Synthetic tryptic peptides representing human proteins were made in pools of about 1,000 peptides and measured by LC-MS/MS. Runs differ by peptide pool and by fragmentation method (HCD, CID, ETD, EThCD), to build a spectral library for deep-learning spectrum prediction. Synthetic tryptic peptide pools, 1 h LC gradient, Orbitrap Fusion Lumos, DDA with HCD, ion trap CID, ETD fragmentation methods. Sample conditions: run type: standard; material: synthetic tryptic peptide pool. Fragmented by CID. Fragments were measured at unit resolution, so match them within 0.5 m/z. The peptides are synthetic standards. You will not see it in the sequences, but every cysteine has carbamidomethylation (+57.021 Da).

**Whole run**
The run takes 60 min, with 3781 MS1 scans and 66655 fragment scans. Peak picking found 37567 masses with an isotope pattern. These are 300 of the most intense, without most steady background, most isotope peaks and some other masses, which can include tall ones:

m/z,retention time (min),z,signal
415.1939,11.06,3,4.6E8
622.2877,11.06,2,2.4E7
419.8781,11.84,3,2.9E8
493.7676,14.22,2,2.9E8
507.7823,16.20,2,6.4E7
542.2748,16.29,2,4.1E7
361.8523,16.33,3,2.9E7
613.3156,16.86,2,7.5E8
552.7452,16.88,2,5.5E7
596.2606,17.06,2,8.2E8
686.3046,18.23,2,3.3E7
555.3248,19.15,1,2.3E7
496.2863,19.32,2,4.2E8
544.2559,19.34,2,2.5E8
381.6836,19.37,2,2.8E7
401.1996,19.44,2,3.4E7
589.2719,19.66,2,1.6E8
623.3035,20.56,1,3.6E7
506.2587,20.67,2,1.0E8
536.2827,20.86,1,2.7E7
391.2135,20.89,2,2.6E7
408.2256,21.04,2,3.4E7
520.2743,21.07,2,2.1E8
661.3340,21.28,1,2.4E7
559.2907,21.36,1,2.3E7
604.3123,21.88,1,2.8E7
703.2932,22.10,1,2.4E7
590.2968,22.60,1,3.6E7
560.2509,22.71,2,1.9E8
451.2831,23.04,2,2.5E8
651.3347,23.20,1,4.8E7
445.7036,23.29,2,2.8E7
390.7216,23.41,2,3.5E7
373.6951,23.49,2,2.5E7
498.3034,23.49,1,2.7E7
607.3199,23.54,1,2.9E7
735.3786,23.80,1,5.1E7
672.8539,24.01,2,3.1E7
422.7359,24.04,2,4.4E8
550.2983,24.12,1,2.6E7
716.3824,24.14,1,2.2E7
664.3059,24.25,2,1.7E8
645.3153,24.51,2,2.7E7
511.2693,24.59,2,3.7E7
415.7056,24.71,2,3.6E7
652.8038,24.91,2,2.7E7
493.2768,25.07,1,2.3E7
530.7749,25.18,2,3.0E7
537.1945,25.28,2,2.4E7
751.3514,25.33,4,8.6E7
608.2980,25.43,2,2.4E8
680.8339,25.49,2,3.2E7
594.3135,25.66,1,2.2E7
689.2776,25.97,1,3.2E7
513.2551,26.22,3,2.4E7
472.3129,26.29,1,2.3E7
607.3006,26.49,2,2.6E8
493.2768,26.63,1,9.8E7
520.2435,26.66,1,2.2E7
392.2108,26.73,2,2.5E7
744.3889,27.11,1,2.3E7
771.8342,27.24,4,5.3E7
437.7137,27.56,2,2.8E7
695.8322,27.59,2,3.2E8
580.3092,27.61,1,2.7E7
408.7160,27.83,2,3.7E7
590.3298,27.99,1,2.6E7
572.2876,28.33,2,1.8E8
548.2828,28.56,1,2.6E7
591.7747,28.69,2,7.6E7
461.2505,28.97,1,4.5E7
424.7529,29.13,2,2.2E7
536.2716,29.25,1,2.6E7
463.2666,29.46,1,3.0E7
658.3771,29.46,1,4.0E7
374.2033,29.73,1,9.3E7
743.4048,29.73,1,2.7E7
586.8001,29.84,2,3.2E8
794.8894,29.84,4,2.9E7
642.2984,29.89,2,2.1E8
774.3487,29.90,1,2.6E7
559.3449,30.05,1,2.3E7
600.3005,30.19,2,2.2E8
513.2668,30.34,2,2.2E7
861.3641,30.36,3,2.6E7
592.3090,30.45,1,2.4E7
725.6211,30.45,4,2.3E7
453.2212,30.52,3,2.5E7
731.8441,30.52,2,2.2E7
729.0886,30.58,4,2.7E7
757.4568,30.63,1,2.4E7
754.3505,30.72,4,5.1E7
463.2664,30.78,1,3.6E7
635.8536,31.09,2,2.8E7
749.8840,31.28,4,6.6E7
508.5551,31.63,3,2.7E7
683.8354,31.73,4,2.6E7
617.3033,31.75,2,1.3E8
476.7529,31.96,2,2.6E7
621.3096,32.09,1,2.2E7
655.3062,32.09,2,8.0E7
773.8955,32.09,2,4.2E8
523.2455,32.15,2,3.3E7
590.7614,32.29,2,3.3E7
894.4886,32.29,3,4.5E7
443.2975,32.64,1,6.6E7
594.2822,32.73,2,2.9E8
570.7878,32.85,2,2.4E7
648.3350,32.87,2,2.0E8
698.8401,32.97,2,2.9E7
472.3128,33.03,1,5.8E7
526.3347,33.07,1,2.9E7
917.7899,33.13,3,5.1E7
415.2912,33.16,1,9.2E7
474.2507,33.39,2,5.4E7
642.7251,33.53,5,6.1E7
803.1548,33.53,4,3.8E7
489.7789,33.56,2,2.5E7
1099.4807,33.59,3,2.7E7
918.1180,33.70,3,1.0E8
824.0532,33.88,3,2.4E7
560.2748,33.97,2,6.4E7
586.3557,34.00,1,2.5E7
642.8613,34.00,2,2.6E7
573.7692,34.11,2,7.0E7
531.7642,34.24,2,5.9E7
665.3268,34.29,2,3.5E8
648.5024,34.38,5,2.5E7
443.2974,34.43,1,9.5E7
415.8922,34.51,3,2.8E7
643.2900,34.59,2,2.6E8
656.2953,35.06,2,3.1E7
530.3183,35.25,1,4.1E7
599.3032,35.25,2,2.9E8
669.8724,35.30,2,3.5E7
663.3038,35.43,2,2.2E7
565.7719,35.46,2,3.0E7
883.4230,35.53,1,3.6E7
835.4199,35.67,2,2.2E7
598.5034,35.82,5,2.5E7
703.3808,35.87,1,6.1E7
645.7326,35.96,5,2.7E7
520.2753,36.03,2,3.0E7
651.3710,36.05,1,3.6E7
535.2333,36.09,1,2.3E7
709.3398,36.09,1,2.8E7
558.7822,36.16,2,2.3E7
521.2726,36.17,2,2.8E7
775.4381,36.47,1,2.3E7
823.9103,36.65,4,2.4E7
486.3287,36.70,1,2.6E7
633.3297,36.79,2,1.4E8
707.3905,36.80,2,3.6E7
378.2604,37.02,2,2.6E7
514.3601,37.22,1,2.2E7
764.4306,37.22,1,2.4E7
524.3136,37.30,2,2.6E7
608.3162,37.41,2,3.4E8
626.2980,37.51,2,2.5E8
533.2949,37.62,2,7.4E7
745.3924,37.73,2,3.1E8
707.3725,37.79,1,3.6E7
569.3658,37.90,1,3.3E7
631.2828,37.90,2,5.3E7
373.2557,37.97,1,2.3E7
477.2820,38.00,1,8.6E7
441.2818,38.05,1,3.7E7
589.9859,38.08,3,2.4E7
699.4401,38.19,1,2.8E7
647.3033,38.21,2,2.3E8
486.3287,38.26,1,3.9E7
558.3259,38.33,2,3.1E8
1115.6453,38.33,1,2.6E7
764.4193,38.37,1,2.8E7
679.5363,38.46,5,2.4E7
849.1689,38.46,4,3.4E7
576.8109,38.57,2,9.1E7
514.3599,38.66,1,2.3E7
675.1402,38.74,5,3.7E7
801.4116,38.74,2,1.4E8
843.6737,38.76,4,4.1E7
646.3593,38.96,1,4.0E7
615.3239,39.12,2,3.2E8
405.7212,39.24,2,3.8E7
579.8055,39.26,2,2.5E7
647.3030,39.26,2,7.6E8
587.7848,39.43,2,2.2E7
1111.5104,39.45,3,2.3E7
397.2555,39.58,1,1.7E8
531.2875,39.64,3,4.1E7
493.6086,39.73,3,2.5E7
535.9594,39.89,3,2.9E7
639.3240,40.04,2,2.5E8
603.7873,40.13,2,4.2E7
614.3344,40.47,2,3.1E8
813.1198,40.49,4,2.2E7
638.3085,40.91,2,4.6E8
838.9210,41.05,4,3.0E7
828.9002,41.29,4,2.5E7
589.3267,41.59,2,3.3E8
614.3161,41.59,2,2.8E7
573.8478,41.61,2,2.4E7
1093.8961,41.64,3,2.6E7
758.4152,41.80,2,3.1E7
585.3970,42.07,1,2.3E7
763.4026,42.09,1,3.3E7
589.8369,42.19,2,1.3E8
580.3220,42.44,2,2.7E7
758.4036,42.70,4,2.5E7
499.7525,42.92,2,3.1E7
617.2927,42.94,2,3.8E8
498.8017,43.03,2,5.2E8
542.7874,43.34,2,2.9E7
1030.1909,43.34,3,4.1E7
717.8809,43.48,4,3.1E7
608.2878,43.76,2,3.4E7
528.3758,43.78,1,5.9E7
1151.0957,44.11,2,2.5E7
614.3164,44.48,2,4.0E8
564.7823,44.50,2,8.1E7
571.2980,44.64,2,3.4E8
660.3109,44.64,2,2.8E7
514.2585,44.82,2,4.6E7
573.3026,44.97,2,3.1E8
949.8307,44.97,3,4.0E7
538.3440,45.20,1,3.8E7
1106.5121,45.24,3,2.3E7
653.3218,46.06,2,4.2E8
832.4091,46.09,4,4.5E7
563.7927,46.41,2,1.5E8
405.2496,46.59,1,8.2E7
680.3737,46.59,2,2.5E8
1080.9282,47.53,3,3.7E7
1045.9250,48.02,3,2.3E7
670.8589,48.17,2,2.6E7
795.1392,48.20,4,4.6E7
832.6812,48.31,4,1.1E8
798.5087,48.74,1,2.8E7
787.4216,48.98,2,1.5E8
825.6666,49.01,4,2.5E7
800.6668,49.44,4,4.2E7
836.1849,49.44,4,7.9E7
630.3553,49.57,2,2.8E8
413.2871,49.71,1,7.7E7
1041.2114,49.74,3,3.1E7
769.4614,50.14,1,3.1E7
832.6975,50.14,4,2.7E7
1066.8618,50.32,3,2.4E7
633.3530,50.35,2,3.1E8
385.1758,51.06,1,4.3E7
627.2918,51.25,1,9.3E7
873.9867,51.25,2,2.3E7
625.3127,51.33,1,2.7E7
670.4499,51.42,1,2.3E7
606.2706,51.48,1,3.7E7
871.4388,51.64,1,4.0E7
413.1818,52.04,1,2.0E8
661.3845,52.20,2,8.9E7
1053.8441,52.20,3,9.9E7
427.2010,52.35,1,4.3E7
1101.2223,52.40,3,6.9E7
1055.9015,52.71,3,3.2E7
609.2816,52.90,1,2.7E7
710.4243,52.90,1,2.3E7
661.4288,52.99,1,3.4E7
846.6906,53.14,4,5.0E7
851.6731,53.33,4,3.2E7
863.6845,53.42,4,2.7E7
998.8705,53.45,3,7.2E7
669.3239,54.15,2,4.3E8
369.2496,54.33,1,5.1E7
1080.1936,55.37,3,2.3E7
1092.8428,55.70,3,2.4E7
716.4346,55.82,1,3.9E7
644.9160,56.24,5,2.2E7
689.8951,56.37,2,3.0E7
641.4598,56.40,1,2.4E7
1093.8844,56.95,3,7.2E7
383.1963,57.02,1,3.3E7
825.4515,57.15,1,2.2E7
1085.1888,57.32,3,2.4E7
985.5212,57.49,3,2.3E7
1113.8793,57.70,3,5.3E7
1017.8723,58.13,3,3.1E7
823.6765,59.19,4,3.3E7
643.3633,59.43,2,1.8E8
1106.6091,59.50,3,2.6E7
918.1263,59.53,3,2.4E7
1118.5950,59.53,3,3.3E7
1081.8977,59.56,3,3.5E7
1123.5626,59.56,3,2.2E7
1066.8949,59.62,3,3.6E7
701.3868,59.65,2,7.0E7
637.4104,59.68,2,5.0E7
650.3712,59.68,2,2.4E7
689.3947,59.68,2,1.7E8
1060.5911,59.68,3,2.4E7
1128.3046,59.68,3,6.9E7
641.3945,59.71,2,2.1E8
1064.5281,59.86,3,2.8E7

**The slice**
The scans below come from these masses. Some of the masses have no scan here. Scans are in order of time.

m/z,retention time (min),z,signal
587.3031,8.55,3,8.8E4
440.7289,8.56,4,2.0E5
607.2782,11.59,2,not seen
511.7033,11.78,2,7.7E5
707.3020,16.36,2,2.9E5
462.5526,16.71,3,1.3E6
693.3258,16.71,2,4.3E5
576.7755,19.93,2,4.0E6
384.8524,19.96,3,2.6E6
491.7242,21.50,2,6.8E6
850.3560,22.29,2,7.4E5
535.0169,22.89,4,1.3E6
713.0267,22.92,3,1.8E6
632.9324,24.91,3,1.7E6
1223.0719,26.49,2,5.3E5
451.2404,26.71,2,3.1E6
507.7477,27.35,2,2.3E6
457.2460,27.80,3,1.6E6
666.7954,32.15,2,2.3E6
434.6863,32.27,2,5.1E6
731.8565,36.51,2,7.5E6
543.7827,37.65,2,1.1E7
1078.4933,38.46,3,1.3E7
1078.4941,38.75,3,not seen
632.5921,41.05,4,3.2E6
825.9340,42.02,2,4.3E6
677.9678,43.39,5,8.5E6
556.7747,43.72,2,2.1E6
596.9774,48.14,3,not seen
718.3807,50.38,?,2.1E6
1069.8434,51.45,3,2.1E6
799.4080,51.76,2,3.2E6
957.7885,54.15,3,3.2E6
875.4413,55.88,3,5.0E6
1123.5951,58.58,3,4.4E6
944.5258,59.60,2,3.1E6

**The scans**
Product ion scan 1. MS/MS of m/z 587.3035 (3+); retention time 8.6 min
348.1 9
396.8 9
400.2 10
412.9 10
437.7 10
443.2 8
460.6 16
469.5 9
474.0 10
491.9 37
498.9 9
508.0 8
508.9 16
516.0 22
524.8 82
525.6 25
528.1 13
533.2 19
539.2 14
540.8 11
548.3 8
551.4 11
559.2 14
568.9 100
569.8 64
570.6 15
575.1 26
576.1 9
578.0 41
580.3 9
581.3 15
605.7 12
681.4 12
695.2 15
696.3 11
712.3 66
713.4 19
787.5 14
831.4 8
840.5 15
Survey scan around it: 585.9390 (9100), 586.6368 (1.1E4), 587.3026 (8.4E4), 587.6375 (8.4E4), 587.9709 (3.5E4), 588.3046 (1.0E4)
Rank 1: VSHRSQPQQPSQPQR
Probability correct: 99%
Ions assigned:
* 396.8 = b7++
* 400.2 = y3+
* 460.6 = b8++
* 524.8 = b9++
* 528.1 = y4+
* 533.2 = y9++
* 548.3 = y14-H2O+++
* 581.3 = parent-H2O+++
* 695.2 = b6+
* 712.3 = y6+
* 713.4 = y6+ M+1
* 787.5 = y13++
* 840.5 = y7+

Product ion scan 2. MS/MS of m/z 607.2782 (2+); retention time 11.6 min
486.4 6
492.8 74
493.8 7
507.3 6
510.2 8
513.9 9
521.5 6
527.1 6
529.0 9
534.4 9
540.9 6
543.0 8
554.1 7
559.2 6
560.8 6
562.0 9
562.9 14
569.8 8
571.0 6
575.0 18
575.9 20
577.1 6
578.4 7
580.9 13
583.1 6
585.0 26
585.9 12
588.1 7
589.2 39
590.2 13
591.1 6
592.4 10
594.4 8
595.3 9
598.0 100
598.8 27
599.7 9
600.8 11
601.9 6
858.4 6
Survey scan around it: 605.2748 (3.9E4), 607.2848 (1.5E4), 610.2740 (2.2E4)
Rank 1: none found

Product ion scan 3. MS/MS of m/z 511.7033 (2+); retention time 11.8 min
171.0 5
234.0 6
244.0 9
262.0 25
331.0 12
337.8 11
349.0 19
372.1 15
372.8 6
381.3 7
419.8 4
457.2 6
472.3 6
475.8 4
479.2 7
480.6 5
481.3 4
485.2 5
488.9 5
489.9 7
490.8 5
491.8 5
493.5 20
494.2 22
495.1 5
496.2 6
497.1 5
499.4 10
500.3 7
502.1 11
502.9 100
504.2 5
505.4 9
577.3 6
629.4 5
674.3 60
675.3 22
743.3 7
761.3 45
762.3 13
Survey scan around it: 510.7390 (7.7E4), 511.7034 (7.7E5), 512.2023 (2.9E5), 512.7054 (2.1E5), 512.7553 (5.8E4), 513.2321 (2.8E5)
Rank 1: CTSPGGSYGH
Probability correct: 90%
Ions assigned:
* 234.0 = a2+
* 244.0 = b2-H2O+
* 262.0 = b2+
* 331.0 = b3-H2O+
* 337.8 = y7++
* 349.0 = b3+
* 372.1 = y8-H2O++
* 381.3 = y8++
* 485.2 = b5-H2O+
* 502.9 = parent-H2O++
* 577.3 = y6+
* 674.3 = y7+
* 675.3 = y7+ M+1
* 743.3 = y8-H2O+
* 761.3 = y8+
* 762.3 = y8+ M+1

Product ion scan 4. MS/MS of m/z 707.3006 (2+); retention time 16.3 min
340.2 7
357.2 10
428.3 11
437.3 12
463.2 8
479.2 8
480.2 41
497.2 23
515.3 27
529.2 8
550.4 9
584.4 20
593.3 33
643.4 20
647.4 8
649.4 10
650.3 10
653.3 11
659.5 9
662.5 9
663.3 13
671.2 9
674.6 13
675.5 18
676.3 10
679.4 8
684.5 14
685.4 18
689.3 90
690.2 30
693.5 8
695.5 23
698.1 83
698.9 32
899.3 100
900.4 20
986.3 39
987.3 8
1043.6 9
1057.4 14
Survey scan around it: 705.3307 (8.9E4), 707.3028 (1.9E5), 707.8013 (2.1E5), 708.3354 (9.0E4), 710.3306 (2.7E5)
Rank 1: VEQASPYSM[+15.9949]DDR
Probability correct: 90%
Ions assigned:
* 340.2 = b3-NH3+
* 357.2 = b3+
* 428.3 = b4+
* 497.2 = b5-H2O+
* 515.3 = b5+
* 529.2 = y9++
* 593.3 = y10++
* 698.1 = parent-H2O++
* 899.3 = y7+
* 900.4 = y7+ M+1
* 986.3 = y8+
* 987.3 = y8+ M+1
* 1057.4 = y9+

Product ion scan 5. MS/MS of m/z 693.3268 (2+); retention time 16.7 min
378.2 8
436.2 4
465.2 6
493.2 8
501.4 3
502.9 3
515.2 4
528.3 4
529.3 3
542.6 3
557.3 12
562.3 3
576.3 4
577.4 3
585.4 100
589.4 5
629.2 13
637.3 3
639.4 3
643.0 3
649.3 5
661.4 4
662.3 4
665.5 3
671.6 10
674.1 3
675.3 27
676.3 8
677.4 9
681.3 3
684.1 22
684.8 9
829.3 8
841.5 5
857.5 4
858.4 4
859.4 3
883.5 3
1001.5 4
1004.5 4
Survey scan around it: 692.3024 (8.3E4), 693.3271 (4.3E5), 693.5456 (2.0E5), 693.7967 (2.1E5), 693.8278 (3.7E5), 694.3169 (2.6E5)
Rank 1: TDPAGSYHPVGER
Probability correct: 90%
Ions assigned:
* 557.3 = y5+
* 585.4 = y11++
* 643.0 = y12++
* 677.4 = y6-NH3+
* 684.1 = parent-H2O++
* 829.3 = b8+
* 857.5 = y7+
* 1001.5 = y9+

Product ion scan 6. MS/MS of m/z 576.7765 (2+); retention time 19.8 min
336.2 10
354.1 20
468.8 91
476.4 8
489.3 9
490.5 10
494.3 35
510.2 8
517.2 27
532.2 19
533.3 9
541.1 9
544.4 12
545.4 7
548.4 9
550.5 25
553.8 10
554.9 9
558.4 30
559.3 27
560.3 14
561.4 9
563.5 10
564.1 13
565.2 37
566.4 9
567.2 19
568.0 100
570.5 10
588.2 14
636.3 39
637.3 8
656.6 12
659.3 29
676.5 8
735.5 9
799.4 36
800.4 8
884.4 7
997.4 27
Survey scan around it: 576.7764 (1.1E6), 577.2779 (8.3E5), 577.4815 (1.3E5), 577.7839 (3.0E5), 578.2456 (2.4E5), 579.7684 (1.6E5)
Rank 1: SEHYAAPQLH
Probability correct: 99%
Ions assigned:
* 336.2 = b3-H2O+
* 354.1 = b3+
* 468.8 = y8++
* 476.4 = y4-H2O+
* 489.3 = a4+
* 494.3 = y4+
* 517.2 = b4+
* 565.2 = y5+
* 566.4 = y5+ M+1
* 568.0 = parent-H2O++
* 588.2 = b5+
* 636.3 = y6+
* 637.3 = y6+ M+1
* 659.3 = b6+
* 799.4 = y7+
* 800.4 = y7+ M+1
* 884.4 = b8+
* 997.4 = b9+

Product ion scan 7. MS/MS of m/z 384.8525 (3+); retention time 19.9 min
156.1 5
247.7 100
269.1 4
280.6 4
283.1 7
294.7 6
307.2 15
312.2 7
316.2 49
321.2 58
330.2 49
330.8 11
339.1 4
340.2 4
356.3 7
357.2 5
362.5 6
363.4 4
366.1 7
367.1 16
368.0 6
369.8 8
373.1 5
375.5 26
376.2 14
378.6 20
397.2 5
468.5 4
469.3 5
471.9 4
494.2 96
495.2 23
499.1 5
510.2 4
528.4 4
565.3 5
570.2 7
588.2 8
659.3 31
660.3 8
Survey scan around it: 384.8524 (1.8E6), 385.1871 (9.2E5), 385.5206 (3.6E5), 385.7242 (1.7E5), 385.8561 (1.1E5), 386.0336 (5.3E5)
The same neutral mass as scan 6, at another charge and at about the same time. Recurring here: scan 6's b5+, b6+, y4+ and y5+.
Rank 1: SEHYAAPQLH
Probability correct: 99%
Ions assigned:
* 156.1 = y1+
* 247.7 = y4++
* 269.1 = y2+
* 283.1 = y5++
* 294.7 = b5++
* 321.2 = b6-H2O++
* 330.2 = b6++
* 369.8 = b7-H2O++
* 378.6 = b7++
* 397.2 = y3+
* 494.2 = y4+
* 495.2 = y4+ M+1
* 565.3 = y5+
* 570.2 = b5-H2O+
* 588.2 = b5+
* 659.3 = b6+
* 660.3 = b6+ M+1

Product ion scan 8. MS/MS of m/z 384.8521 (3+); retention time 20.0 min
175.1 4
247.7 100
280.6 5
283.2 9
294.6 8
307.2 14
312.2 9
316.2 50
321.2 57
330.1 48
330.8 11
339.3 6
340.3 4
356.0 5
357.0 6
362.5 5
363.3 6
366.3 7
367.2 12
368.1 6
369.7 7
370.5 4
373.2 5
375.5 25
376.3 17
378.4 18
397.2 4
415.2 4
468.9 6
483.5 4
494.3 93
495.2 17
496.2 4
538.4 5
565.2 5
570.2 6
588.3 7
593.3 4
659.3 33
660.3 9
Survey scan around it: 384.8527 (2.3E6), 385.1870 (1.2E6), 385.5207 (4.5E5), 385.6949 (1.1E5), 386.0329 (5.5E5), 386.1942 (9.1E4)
Same precursor as scan 7 and at about the same time. Shared peaks include scan 7's b5++, b6+, b6++, y3+, y4+, y4++, y5+ and y5++.
Rank 1: SEHYAAPQLH
Probability correct: 90%
Ions assigned:
* 247.7 = y4++
* 283.2 = y5++
* 294.6 = b5++
* 321.2 = b6-H2O++
* 330.1 = b6++
* 397.2 = y3+
* 468.9 = y8++
* 494.3 = y4+
* 495.2 = y4+ M+1
* 565.2 = y5+
* 570.2 = b5-H2O+
* 588.3 = b5+
* 659.3 = b6+
* 660.3 = b6+ M+1

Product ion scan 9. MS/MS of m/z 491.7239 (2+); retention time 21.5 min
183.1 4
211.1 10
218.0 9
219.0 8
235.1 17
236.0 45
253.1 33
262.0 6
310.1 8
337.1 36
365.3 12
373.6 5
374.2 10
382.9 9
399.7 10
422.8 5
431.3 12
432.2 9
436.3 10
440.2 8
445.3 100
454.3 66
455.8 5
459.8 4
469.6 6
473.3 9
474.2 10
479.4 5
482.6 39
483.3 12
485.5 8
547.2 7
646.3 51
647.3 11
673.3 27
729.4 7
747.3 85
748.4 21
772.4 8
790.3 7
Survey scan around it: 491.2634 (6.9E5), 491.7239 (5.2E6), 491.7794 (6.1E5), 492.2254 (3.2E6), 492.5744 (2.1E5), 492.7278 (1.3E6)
Rank 1: RFGADVTCG
Probability correct: 99%
Ions assigned:
* 218.0 = y2-H2O+
* 236.0 = y2+
* 337.1 = y3+
* 374.2 = b7++
* 436.3 = y4+
* 454.3 = b8++
* 482.6 = parent-H2O++
* 547.2 = b5+
* 646.3 = b6+
* 647.3 = b6+ M+1
* 729.4 = b7-H2O+
* 747.3 = b7+
* 748.4 = b7+ M+1

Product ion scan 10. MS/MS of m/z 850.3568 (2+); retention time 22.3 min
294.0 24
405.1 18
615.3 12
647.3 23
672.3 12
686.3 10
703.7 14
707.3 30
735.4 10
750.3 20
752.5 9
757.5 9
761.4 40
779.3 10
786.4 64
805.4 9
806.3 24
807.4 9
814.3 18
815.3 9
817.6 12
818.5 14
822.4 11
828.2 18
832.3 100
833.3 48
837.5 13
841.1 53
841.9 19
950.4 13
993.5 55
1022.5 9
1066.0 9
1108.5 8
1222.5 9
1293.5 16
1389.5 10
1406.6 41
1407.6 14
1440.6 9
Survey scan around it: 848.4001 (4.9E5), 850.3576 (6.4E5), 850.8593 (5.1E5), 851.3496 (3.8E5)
Rank 1: CVTKCTSGVDNAIDC
Probability correct: 99%
Ions assigned:
* 294.0 = y2+
* 647.3 = b12++
* 707.3 = y6+
* 750.3 = b6+
* 761.4 = b14++ or y14-H2O++
* 806.3 = y7+
* 807.4 = y7+ M+1
* 837.5 = b7+
* 841.1 = parent-H2O++
* 950.4 = y9+
* 993.5 = b9+
* 1108.5 = b10+
* 1222.5 = b11+
* 1293.5 = b12+
* 1406.6 = b13+
* 1407.6 = b13+ M+1
* 1440.6 = y13+

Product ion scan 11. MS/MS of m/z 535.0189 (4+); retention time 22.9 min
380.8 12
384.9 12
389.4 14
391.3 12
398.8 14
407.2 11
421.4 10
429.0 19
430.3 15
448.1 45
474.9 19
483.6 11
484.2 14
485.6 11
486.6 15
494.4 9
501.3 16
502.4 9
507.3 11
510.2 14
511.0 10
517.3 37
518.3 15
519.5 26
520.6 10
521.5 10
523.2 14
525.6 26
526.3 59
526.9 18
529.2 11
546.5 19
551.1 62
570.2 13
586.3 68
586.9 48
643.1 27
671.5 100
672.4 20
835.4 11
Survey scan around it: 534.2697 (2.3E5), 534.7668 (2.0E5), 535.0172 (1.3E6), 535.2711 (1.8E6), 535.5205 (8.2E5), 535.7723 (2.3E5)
Rank 1: EEHVTSLGLAQNPENQSRK
Probability correct: 90%
Ions assigned:
* 398.8 = b7++
* 448.1 = y12+++
* 501.3 = y4-NH3+
* 519.5 = b10++
* 551.1 = y9++
* 586.3 = y10++
* 643.1 = y11++
* 671.5 = y12++
* 835.4 = b8-H2O+

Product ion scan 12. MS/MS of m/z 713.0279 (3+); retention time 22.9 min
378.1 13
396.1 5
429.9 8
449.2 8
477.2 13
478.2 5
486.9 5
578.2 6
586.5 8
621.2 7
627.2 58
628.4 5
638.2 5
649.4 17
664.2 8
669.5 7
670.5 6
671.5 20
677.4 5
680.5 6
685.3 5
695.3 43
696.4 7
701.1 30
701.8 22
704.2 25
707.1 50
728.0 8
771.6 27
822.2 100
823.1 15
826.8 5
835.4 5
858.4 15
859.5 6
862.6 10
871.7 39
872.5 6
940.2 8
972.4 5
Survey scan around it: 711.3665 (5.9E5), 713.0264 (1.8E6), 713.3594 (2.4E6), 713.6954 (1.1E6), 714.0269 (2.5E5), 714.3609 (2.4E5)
Rank 1: EEHVTSLGLAQNPENQSRK
Probability correct: 99%
Ions assigned:
* 378.1 = b3-H2O+
* 396.1 = b3+
* 429.9 = y7++
* 477.2 = b4-H2O+
* 478.2 = b4-H2O+ M+1
* 486.9 = y8++
* 578.2 = b5-H2O+
* 586.5 = y10++
* 627.2 = y17+++
* 671.5 = y12++
* 707.1 = parent-H2O+++
* 728.0 = y13++
* 771.6 = y14++
* 822.2 = y15++
* 835.4 = b8-H2O+
* 858.4 = y7+
* 859.5 = y7+ M+1
* 862.6 = y16-H2O++
* 871.7 = y16++
* 940.2 = y17++
* 972.4 = y8+

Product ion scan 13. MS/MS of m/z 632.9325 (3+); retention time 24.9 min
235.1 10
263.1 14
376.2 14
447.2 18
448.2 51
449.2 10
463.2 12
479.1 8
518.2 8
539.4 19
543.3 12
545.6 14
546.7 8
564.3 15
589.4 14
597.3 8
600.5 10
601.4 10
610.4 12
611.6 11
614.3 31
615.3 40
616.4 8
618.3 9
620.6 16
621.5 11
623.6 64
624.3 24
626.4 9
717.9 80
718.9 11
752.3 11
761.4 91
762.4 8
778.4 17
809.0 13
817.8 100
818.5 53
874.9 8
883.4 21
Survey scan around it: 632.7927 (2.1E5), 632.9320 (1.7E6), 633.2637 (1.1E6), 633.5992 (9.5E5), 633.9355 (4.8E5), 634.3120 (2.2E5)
Rank 1: MMLSPDQAADSDHPSSAH
Probability correct: 90%
Ions assigned:
* 235.1 = a2+
* 263.1 = b2+
* 376.2 = b3+
* 463.2 = b4+
* 479.1 = y14+++
* 589.4 = y17+++
* 717.9 = y14++
* 761.4 = y15++
* 809.0 = y16-H2O++
* 817.8 = y16++
* 883.4 = y17++

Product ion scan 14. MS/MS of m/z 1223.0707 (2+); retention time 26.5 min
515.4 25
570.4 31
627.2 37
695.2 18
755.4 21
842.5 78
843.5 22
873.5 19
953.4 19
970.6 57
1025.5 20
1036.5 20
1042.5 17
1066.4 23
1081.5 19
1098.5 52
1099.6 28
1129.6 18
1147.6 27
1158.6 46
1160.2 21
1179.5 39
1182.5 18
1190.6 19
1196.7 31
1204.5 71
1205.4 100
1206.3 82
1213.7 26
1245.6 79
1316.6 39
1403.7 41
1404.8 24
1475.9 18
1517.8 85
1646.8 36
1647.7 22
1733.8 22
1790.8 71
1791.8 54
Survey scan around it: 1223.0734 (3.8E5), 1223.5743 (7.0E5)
Rank 1: PSENNLGSENSAFQQSQGPAVQR
Probability correct: 99%
Ions assigned:
* 570.4 = y5+
* 627.2 = y6+
* 695.2 = b7-NH3+
* 755.4 = y7+
* 842.5 = y8+
* 843.5 = y8+ M+1
* 953.4 = y9-NH3+
* 970.6 = y9+
* 1025.5 = b10-NH3+
* 1042.5 = b10+
* 1066.4 = y20++
* 1081.5 = y10-NH3+
* 1098.5 = y10+
* 1099.6 = y10+ M+1
* 1129.6 = b11+
* 1182.5 = b12-H2O+
* 1245.6 = y11+
* 1316.6 = y12+
* 1403.7 = y13+
* 1404.8 = y13+ M+1
* 1517.8 = y14+
* 1646.8 = y15+
* 1647.7 = y15+ M+1
* 1733.8 = y16+
* 1790.8 = y17+
* 1791.8 = y17+ M+1

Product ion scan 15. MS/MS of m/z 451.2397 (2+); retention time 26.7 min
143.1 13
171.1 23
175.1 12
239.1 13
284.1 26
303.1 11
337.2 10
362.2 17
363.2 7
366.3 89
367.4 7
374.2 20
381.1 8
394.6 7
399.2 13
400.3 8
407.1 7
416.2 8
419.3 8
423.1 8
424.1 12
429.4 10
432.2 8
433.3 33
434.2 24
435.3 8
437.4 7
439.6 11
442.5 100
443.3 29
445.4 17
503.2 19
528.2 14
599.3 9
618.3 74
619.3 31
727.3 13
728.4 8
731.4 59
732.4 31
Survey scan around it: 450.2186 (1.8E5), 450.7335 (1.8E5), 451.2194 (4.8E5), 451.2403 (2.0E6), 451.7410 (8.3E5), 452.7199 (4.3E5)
Rank 1: GLLDEAQR
Probability correct: 99%
Ions assigned:
* 143.1 = a2+
* 171.1 = b2+
* 175.1 = y1+
* 284.1 = b3+
* 303.1 = y2+
* 366.3 = y6++
* 374.2 = y3+
* 381.1 = b4-H2O+
* 399.2 = b4+
* 442.5 = parent-H2O++
* 503.2 = y4+
* 528.2 = b5+
* 599.3 = b6+
* 618.3 = y5+
* 619.3 = y5+ M+1
* 727.3 = b7+
* 731.4 = y6+
* 732.4 = y6+ M+1

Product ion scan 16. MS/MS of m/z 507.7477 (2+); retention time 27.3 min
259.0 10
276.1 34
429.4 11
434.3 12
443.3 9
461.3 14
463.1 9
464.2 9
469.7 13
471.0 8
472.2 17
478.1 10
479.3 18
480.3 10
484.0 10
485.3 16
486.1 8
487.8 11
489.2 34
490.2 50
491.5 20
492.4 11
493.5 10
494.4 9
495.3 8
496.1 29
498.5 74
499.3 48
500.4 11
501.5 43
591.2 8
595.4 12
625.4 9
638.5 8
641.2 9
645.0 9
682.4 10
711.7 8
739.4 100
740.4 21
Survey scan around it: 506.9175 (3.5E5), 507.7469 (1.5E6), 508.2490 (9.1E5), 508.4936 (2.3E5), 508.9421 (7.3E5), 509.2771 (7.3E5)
Rank 1: FQGSVSFKD
Probability correct: 99%
Ions assigned:
* 259.0 = b2-NH3+
* 276.1 = b2+
* 434.3 = y8++
* 496.1 = y4+
* 498.5 = parent-H2O++
* 595.4 = y5+
* 682.4 = y6+
* 739.4 = y7+
* 740.4 = y7+ M+1

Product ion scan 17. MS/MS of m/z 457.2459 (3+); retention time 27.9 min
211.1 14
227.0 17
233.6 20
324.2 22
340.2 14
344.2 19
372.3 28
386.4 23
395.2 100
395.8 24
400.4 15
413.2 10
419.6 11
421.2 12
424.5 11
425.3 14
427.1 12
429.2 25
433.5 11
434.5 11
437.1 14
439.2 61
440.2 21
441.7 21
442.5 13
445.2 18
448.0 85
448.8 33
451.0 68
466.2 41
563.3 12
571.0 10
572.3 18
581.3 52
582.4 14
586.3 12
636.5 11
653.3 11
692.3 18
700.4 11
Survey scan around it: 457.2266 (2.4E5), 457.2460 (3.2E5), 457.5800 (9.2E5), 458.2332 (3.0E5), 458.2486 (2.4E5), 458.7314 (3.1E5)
Rank 1: PELLQPPEPGHR
Probability correct: 99%
Ions assigned:
* 227.0 = b2+
* 233.6 = y4++
* 340.2 = b3+
* 395.2 = y7++
* 425.3 = a4+ or y11+++
* 466.2 = y4+
* 563.3 = b5-H2O+ or y10-H2O++
* 572.3 = y10++
* 581.3 = b5+
* 582.4 = b5+ M+1
* 692.3 = y6+

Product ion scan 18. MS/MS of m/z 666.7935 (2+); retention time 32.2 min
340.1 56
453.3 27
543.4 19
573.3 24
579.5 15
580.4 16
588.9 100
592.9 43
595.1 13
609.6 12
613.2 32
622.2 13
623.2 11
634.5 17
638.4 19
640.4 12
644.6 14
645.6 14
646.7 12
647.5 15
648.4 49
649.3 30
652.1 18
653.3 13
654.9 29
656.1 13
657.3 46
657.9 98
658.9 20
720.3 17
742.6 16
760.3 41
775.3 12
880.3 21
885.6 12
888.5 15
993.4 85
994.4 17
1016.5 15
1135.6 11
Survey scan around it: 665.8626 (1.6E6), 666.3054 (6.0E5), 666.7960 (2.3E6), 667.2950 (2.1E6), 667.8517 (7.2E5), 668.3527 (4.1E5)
Rank 1: GVCQQFCLPSH
Probability correct: 99%
Ions assigned:
* 340.1 = y3+
* 453.3 = y4+
* 573.3 = b5+
* 588.9 = y9++
* 613.2 = y5+
* 638.4 = y10++
* 657.9 = parent-H2O++
* 720.3 = b6+
* 760.3 = y6+
* 880.3 = b7+
* 888.5 = y7+
* 993.4 = b8+
* 994.4 = b8+ M+1
* 1016.5 = y8+

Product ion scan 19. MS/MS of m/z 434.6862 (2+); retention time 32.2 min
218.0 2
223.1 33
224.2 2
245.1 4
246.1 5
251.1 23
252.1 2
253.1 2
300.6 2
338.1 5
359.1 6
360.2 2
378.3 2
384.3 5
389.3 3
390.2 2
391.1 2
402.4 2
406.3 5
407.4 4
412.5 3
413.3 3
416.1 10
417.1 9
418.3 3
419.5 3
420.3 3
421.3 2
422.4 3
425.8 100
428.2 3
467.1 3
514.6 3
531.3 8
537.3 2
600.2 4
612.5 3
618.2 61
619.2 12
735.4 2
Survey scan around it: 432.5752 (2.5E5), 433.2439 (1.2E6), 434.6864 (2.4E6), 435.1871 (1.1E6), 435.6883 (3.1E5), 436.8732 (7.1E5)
Rank 1: SYSFMPH
Probability correct: 99%
Ions assigned:
* 223.1 = a2+
* 251.1 = b2+
* 253.1 = y2+
* 338.1 = b3+
* 384.3 = y3+
* 425.8 = parent-H2O++
* 467.1 = b4-H2O+
* 531.3 = y4+
* 600.2 = y5-H2O+
* 618.2 = y5+
* 619.2 = y5+ M+1

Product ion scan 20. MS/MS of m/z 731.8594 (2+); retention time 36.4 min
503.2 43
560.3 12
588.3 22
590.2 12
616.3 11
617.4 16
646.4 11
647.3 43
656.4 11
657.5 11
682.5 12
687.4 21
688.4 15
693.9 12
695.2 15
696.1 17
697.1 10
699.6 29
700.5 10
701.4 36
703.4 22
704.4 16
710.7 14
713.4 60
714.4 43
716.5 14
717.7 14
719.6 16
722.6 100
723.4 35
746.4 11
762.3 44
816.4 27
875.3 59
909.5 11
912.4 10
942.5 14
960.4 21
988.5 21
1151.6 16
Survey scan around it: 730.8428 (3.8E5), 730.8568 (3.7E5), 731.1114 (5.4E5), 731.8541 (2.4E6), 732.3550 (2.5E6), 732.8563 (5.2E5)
Rank 1: PDVYLLDGSPCAR
Probability correct: 90%
Ions assigned:
* 503.2 = y4+
* 560.3 = a5+
* 588.3 = b5+
* 590.2 = y5+
* 647.3 = y6+
* 701.4 = b6+
* 722.6 = parent-H2O++
* 762.3 = y7+
* 816.4 = b7+
* 875.3 = y8+
* 942.5 = b9-H2O+
* 960.4 = b9+
* 988.5 = y9+
* 1151.6 = y10+

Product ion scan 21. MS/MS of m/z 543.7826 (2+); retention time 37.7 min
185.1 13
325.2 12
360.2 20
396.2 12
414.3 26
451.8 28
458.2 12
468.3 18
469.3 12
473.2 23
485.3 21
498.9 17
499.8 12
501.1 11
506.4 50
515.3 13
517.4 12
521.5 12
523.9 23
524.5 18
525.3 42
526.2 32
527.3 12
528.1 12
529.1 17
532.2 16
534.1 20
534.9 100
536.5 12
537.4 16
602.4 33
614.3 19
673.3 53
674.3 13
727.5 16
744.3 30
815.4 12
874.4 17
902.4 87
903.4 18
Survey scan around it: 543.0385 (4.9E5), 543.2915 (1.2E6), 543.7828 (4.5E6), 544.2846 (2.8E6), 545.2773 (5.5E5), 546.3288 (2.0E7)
Rank 1: AISAAAEIFHG
Probability correct: 99%
Ions assigned:
* 185.1 = b2+
* 325.2 = b4-H2O+
* 360.2 = y3+
* 396.2 = b5-H2O+
* 414.3 = b5+
* 451.8 = y9++
* 473.2 = y4+
* 485.3 = b6+
* 506.4 = b10++
* 534.9 = parent-H2O++
* 602.4 = y5+
* 614.3 = b7+
* 673.3 = y6+
* 674.3 = y6+ M+1
* 727.5 = b8+
* 744.3 = y7+
* 815.4 = y8+
* 874.4 = b9+
* 902.4 = y9+
* 903.4 = y9+ M+1

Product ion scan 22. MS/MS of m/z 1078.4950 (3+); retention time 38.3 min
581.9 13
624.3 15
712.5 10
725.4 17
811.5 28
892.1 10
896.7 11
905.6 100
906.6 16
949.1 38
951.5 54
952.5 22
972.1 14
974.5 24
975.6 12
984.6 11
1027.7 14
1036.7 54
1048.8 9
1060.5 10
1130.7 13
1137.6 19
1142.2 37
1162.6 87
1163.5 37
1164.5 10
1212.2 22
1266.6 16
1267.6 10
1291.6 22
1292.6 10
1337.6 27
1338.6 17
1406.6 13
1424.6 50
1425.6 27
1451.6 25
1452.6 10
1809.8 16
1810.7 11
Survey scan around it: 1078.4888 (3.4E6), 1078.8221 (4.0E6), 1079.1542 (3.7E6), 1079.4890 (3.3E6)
Rank 1: PTERDLVYYEASPNFCEPNPETGSFGTR
Probability correct: 90%
Ions assigned:
* 581.9 = y11++
* 624.3 = y6+
* 712.5 = b6+
* 725.4 = y7+
* 811.5 = b7+
* 892.1 = b15++
* 905.6 = y16++
* 949.1 = y17++
* 951.5 = y9+
* 952.5 = y9+ M+1
* 972.1 = b16++
* 974.5 = b8+
* 975.6 = b8+ M+1
* 984.6 = y18++
* 1036.7 = b17++
* 1048.8 = y19++
* 1130.7 = y20++
* 1137.6 = b9+
* 1142.2 = b19++
* 1162.6 = y11+
* 1163.5 = y11+ M+1
* 1212.2 = y21++
* 1266.6 = b10+
* 1267.6 = b10+ M+1
* 1291.6 = y12+
* 1292.6 = y12+ M+1
* 1337.6 = b11+
* 1338.6 = b11+ M+1
* 1406.6 = b12-H2O+
* 1424.6 = b12+
* 1425.6 = b12+ M+1
* 1451.6 = y13+
* 1452.6 = y13+ M+1
* 1809.8 = y16+
* 1810.7 = y16+ M+1

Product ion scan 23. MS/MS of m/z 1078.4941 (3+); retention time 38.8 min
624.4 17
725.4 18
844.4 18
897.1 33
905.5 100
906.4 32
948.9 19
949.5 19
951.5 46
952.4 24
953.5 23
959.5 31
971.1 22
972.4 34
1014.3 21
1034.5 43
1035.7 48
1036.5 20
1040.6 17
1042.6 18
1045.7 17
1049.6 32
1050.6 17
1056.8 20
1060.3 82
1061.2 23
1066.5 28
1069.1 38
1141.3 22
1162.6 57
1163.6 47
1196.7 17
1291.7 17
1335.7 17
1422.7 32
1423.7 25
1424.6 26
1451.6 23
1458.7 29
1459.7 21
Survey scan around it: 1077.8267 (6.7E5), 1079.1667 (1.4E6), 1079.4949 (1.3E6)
Same precursor as scan 22 and at about the same time. Shared peaks include scan 22's y6+, y7+, y9+, y11+, y12+, y13+, y16++ and y17++.
Rank 1: PTERDLVYYEASPNFCEPNPETGSFGTR
Probability correct: 90%
Ions assigned:
* 624.4 = y6+
* 725.4 = y7+
* 905.5 = y16++
* 948.9 = y17++
* 951.5 = y9+
* 952.4 = y9+ M+1
* 972.4 = b16++
* 1162.6 = y11+
* 1163.6 = y11+ M+1
* 1291.7 = y12+
* 1424.6 = b12+
* 1451.6 = y13+

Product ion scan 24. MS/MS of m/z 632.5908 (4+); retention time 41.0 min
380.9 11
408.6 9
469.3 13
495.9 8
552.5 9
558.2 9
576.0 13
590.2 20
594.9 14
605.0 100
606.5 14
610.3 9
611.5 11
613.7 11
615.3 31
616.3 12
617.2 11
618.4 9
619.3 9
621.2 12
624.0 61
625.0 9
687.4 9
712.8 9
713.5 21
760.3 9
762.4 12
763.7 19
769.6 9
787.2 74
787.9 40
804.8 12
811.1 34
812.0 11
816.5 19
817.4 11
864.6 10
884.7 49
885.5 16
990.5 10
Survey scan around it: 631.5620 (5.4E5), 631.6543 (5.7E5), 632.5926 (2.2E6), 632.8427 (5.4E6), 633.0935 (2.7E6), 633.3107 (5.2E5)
Rank 1: PAAGVNIHPVASYFLSSPLHPQPK
Probability correct: 90%
Ions assigned:
* 380.9 = b8++
* 469.3 = y4+
* 495.9 = y9++
* 552.5 = y10++
* 590.2 = y16+++
* 606.5 = y5+
* 712.8 = b14++
* 763.7 = y21+++
* 769.6 = b15++
* 811.1 = y23+++
* 816.5 = y7+
* 817.4 = y7+ M+1
* 884.7 = y16++
* 990.5 = y9+

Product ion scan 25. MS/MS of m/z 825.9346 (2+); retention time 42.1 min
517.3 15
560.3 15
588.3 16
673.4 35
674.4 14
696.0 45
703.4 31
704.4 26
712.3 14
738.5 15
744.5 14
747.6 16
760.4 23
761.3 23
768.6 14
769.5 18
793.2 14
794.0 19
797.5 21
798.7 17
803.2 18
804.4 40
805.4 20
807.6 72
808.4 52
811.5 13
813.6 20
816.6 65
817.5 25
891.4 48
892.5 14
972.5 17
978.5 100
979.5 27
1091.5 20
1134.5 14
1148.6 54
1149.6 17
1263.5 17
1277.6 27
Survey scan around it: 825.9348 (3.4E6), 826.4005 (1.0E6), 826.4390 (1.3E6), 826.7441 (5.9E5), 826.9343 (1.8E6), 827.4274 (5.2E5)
Rank 1: LFIEGLSSTDAEQLK
Probability correct: 99%
Ions assigned:
* 517.3 = y4+
* 560.3 = b5+
* 588.3 = y5+
* 673.4 = b6+
* 674.4 = b6+ M+1
* 696.0 = y13++
* 703.4 = y6+
* 760.4 = b7+
* 769.5 = y14++
* 804.4 = y7+
* 805.4 = y7+ M+1
* 816.6 = parent-H2O++
* 891.4 = y8+
* 892.5 = y8+ M+1
* 978.5 = y9+
* 979.5 = y9+ M+1
* 1091.5 = y10+
* 1134.5 = b11+
* 1148.6 = y11+
* 1149.6 = y11+ M+1
* 1263.5 = b12+
* 1277.6 = y12+

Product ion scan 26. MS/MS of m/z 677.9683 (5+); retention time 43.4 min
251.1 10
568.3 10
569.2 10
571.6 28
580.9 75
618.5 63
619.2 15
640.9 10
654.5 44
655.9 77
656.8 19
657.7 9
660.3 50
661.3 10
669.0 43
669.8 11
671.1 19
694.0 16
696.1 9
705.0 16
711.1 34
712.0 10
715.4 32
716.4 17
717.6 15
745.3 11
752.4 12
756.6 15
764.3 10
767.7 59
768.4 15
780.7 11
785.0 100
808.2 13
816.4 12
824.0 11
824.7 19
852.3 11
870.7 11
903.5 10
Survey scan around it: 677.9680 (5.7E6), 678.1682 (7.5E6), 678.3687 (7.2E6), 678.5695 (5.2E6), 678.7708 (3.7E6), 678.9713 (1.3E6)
Rank 1: LHLQNCHYQTIPPHILLATGLIHPSVAWR
Probability correct: 90%
Ions assigned:
* 251.1 = b2+
* 568.3 = y10++
* 580.9 = b14+++
* 618.5 = y5+ or b15+++
* 654.5 = y12++
* 660.3 = y18+++
* 694.0 = b17+++
* 705.0 = b11++
* 711.1 = y13++
* 715.4 = y6+
* 716.4 = y6+ M+1
* 767.7 = y14++
* 824.0 = y15++
* 852.3 = y7+
* 870.7 = b14++
* 903.5 = b7+

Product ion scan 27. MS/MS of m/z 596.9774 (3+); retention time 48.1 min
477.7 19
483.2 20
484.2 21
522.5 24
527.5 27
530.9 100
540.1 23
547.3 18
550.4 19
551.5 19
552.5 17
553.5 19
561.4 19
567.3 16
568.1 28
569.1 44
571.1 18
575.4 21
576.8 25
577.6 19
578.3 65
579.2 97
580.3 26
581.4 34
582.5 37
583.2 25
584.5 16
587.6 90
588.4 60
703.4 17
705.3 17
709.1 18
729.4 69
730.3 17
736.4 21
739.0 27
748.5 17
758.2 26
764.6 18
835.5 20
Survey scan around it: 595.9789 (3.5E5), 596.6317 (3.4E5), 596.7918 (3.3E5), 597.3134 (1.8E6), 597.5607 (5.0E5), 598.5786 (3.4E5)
Rank 1: DHFSELPQVDTILFK
Probability correct: 90%
Ions assigned:
* 477.7 = b8++
* 527.5 = b9++
* 530.9 = y9++
* 587.6 = y10++
* 729.4 = b6+
* 730.3 = b6+ M+1
* 736.4 = y6+
* 748.5 = b13++
* 835.5 = y7+

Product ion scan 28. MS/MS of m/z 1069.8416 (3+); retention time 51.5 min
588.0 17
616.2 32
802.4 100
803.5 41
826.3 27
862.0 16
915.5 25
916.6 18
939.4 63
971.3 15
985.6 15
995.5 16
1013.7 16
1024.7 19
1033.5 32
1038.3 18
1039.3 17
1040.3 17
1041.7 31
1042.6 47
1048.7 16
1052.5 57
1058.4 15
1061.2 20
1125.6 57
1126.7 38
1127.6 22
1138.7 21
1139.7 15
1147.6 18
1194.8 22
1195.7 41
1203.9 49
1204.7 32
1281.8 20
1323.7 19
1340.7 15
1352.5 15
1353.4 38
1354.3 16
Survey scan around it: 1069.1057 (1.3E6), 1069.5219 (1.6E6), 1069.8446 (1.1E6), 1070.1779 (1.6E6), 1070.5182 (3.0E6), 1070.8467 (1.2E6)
Rank 1: ETCISNDFYSHMPVGETNPLIGSLLQER
Probability correct: 90%
Ions assigned:
* 802.4 = y7+
* 803.5 = y7+ M+1
* 862.0 = y16++
* 915.5 = y8+
* 916.6 = y8+ M+1
* 1125.6 = y10+
* 1126.7 = y10+ M+1
* 1203.9 = b21++
* 1340.7 = y12+
* 1352.5 = y24++

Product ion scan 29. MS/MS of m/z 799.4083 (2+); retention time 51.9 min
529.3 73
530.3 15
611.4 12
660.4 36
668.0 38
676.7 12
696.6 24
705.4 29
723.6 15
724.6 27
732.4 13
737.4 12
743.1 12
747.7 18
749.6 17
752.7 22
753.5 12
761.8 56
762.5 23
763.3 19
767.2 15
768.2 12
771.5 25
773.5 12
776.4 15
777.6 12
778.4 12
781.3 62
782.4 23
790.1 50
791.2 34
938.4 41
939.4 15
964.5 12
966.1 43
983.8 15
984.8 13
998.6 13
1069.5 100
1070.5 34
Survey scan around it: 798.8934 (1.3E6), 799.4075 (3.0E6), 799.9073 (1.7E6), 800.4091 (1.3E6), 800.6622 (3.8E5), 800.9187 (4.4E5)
Rank 1: NDHLPTIFMPSVGLG
Probability correct: 90%
Ions assigned:
* 529.3 = y6+
* 530.3 = y6+ M+1
* 660.4 = y7+
* 773.5 = b7-H2O+
* 790.1 = parent-H2O++
* 938.4 = b8+
* 939.4 = b8+ M+1
* 1069.5 = b9+
* 1070.5 = b9+ M+1

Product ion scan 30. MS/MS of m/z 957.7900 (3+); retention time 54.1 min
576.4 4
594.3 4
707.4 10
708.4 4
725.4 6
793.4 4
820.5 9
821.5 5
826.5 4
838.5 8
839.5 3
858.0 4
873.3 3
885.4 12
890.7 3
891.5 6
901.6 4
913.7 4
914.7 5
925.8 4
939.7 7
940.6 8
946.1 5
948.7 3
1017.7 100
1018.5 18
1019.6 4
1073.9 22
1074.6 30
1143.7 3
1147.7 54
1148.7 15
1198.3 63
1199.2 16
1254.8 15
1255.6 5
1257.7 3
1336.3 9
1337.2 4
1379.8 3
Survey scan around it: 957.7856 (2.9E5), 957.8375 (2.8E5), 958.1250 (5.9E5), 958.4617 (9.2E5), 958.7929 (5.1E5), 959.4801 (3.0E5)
Rank 1: ISYLTFLPSADEIYDCKVEHWGLD
Probability correct: 90%
Ions assigned:
* 707.4 = b6-H2O+
* 708.4 = b6-H2O+ M+1
* 725.4 = b6+
* 820.5 = b7-H2O+
* 821.5 = b7-H2O+ M+1
* 838.5 = b7+
* 839.5 = b7+ M+1
* 885.4 = y22-H2O+++ or y22-NH3+++
* 1017.7 = y17++
* 1073.9 = y18++
* 1143.7 = y9+
* 1147.7 = y19++
* 1198.3 = y20++
* 1254.8 = y21++
* 1336.3 = y22++
* 1379.8 = y23++

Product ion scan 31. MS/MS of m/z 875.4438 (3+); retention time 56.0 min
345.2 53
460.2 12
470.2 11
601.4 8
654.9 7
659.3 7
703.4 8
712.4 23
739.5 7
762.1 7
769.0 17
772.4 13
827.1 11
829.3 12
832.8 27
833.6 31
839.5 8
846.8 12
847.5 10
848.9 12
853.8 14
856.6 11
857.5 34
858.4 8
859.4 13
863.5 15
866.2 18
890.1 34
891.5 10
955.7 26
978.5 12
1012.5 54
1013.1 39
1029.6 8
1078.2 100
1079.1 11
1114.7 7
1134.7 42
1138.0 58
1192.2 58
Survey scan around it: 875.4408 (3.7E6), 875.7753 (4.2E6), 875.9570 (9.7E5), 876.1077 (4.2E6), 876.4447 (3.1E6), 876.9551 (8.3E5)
Rank 1: LQDLMNMLELDSSGHLDGPGGAILK
Probability correct: 90%
Ions assigned:
* 470.2 = b4+
* 601.4 = b5+
* 654.9 = y14++
* 703.4 = y15-H2O++
* 712.4 = y8+ or y15++
* 769.0 = y16++
* 829.3 = b7-NH3+
* 833.6 = y17++
* 890.1 = y18++
* 955.7 = y19++
* 1012.5 = y20++
* 1078.2 = y21++
* 1134.7 = y12+ or y22++
* 1192.2 = y23++

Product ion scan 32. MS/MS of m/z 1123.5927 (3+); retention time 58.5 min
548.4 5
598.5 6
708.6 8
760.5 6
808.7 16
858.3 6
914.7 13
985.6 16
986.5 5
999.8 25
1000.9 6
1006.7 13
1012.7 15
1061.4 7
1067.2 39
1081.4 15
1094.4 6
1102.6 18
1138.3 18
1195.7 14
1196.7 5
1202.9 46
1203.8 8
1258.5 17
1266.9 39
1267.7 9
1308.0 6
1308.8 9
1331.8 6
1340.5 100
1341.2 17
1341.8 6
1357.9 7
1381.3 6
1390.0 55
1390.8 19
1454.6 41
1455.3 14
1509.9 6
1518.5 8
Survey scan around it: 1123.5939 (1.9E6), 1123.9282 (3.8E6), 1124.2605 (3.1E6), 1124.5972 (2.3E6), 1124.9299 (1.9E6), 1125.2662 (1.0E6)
Rank 1: GLYQEVM[+15.9949]QENYGILVSLGYPIPKPDLIFR
Probability correct: 99%
Ions assigned:
* 548.4 = y4+
* 598.5 = y10++
* 708.6 = y12++
* 760.5 = y6+
* 808.7 = y14++
* 858.3 = y15++
* 914.7 = y16++
* 985.6 = y8+
* 986.5 = y8+ M+1
* 999.8 = y18++
* 1012.7 = y26+++
* 1067.2 = y27+++
* 1081.4 = y19++
* 1094.4 = b9+
* 1138.3 = y20++
* 1195.7 = y10+
* 1196.7 = y10+ M+1
* 1202.9 = y21++
* 1266.9 = y22++
* 1340.5 = y23++
* 1341.8 = y11-NH3+
* 1390.0 = y24++
* 1454.6 = y25++
* 1518.5 = y26++

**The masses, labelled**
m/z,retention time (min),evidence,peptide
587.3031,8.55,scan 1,VSHRSQPQQPSQPQR
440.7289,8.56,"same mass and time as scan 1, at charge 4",VSHRSQPQQPSQPQR
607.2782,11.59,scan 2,unknown
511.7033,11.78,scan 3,CTSPGGSYGH
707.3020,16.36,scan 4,VEQASPYSM[+15.9949]DDR
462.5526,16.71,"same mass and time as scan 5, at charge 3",TDPAGSYHPVGER
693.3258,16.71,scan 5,TDPAGSYHPVGER
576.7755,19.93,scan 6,SEHYAAPQLH
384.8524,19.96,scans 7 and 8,SEHYAAPQLH
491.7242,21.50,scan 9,RFGADVTCG
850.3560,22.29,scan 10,CVTKCTSGVDNAIDC
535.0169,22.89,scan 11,EEHVTSLGLAQNPENQSRK
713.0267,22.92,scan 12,EEHVTSLGLAQNPENQSRK
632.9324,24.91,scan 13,MMLSPDQAADSDHPSSAH
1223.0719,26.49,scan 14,PSENNLGSENSAFQQSQGPAVQR
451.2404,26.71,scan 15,GLLDEAQR
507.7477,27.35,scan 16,FQGSVSFKD
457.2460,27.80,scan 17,PELLQPPEPGHR
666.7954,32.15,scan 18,GVCQQFCLPSH
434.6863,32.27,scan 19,SYSFMPH
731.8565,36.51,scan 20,PDVYLLDGSPCAR
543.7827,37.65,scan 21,AISAAAEIFHG
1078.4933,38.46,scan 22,PTERDLVYYEASPNFCEPNPETGSFGTR
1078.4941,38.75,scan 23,PTERDLVYYEASPNFCEPNPETGSFGTR
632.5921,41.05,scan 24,PAAGVNIHPVASYFLSSPLHPQPK
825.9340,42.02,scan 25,LFIEGLSSTDAEQLK
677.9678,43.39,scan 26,LHLQNCHYQTIPPHILLATGLIHPSVAWR
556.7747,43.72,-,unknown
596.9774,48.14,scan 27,DHFSELPQVDTILFK
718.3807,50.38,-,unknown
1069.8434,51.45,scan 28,ETCISNDFYSHMPVGETNPLIGSLLQER
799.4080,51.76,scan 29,NDHLPTIFMPSVGLG
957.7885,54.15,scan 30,ISYLTFLPSADEIYDCKVEHWGLD
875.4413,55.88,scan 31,LQDLMNMLELDSSGHLDGPGGAILK
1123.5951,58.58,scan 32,GLYQEVM[+15.9949]QENYGILVSLGYPIPKPDLIFR
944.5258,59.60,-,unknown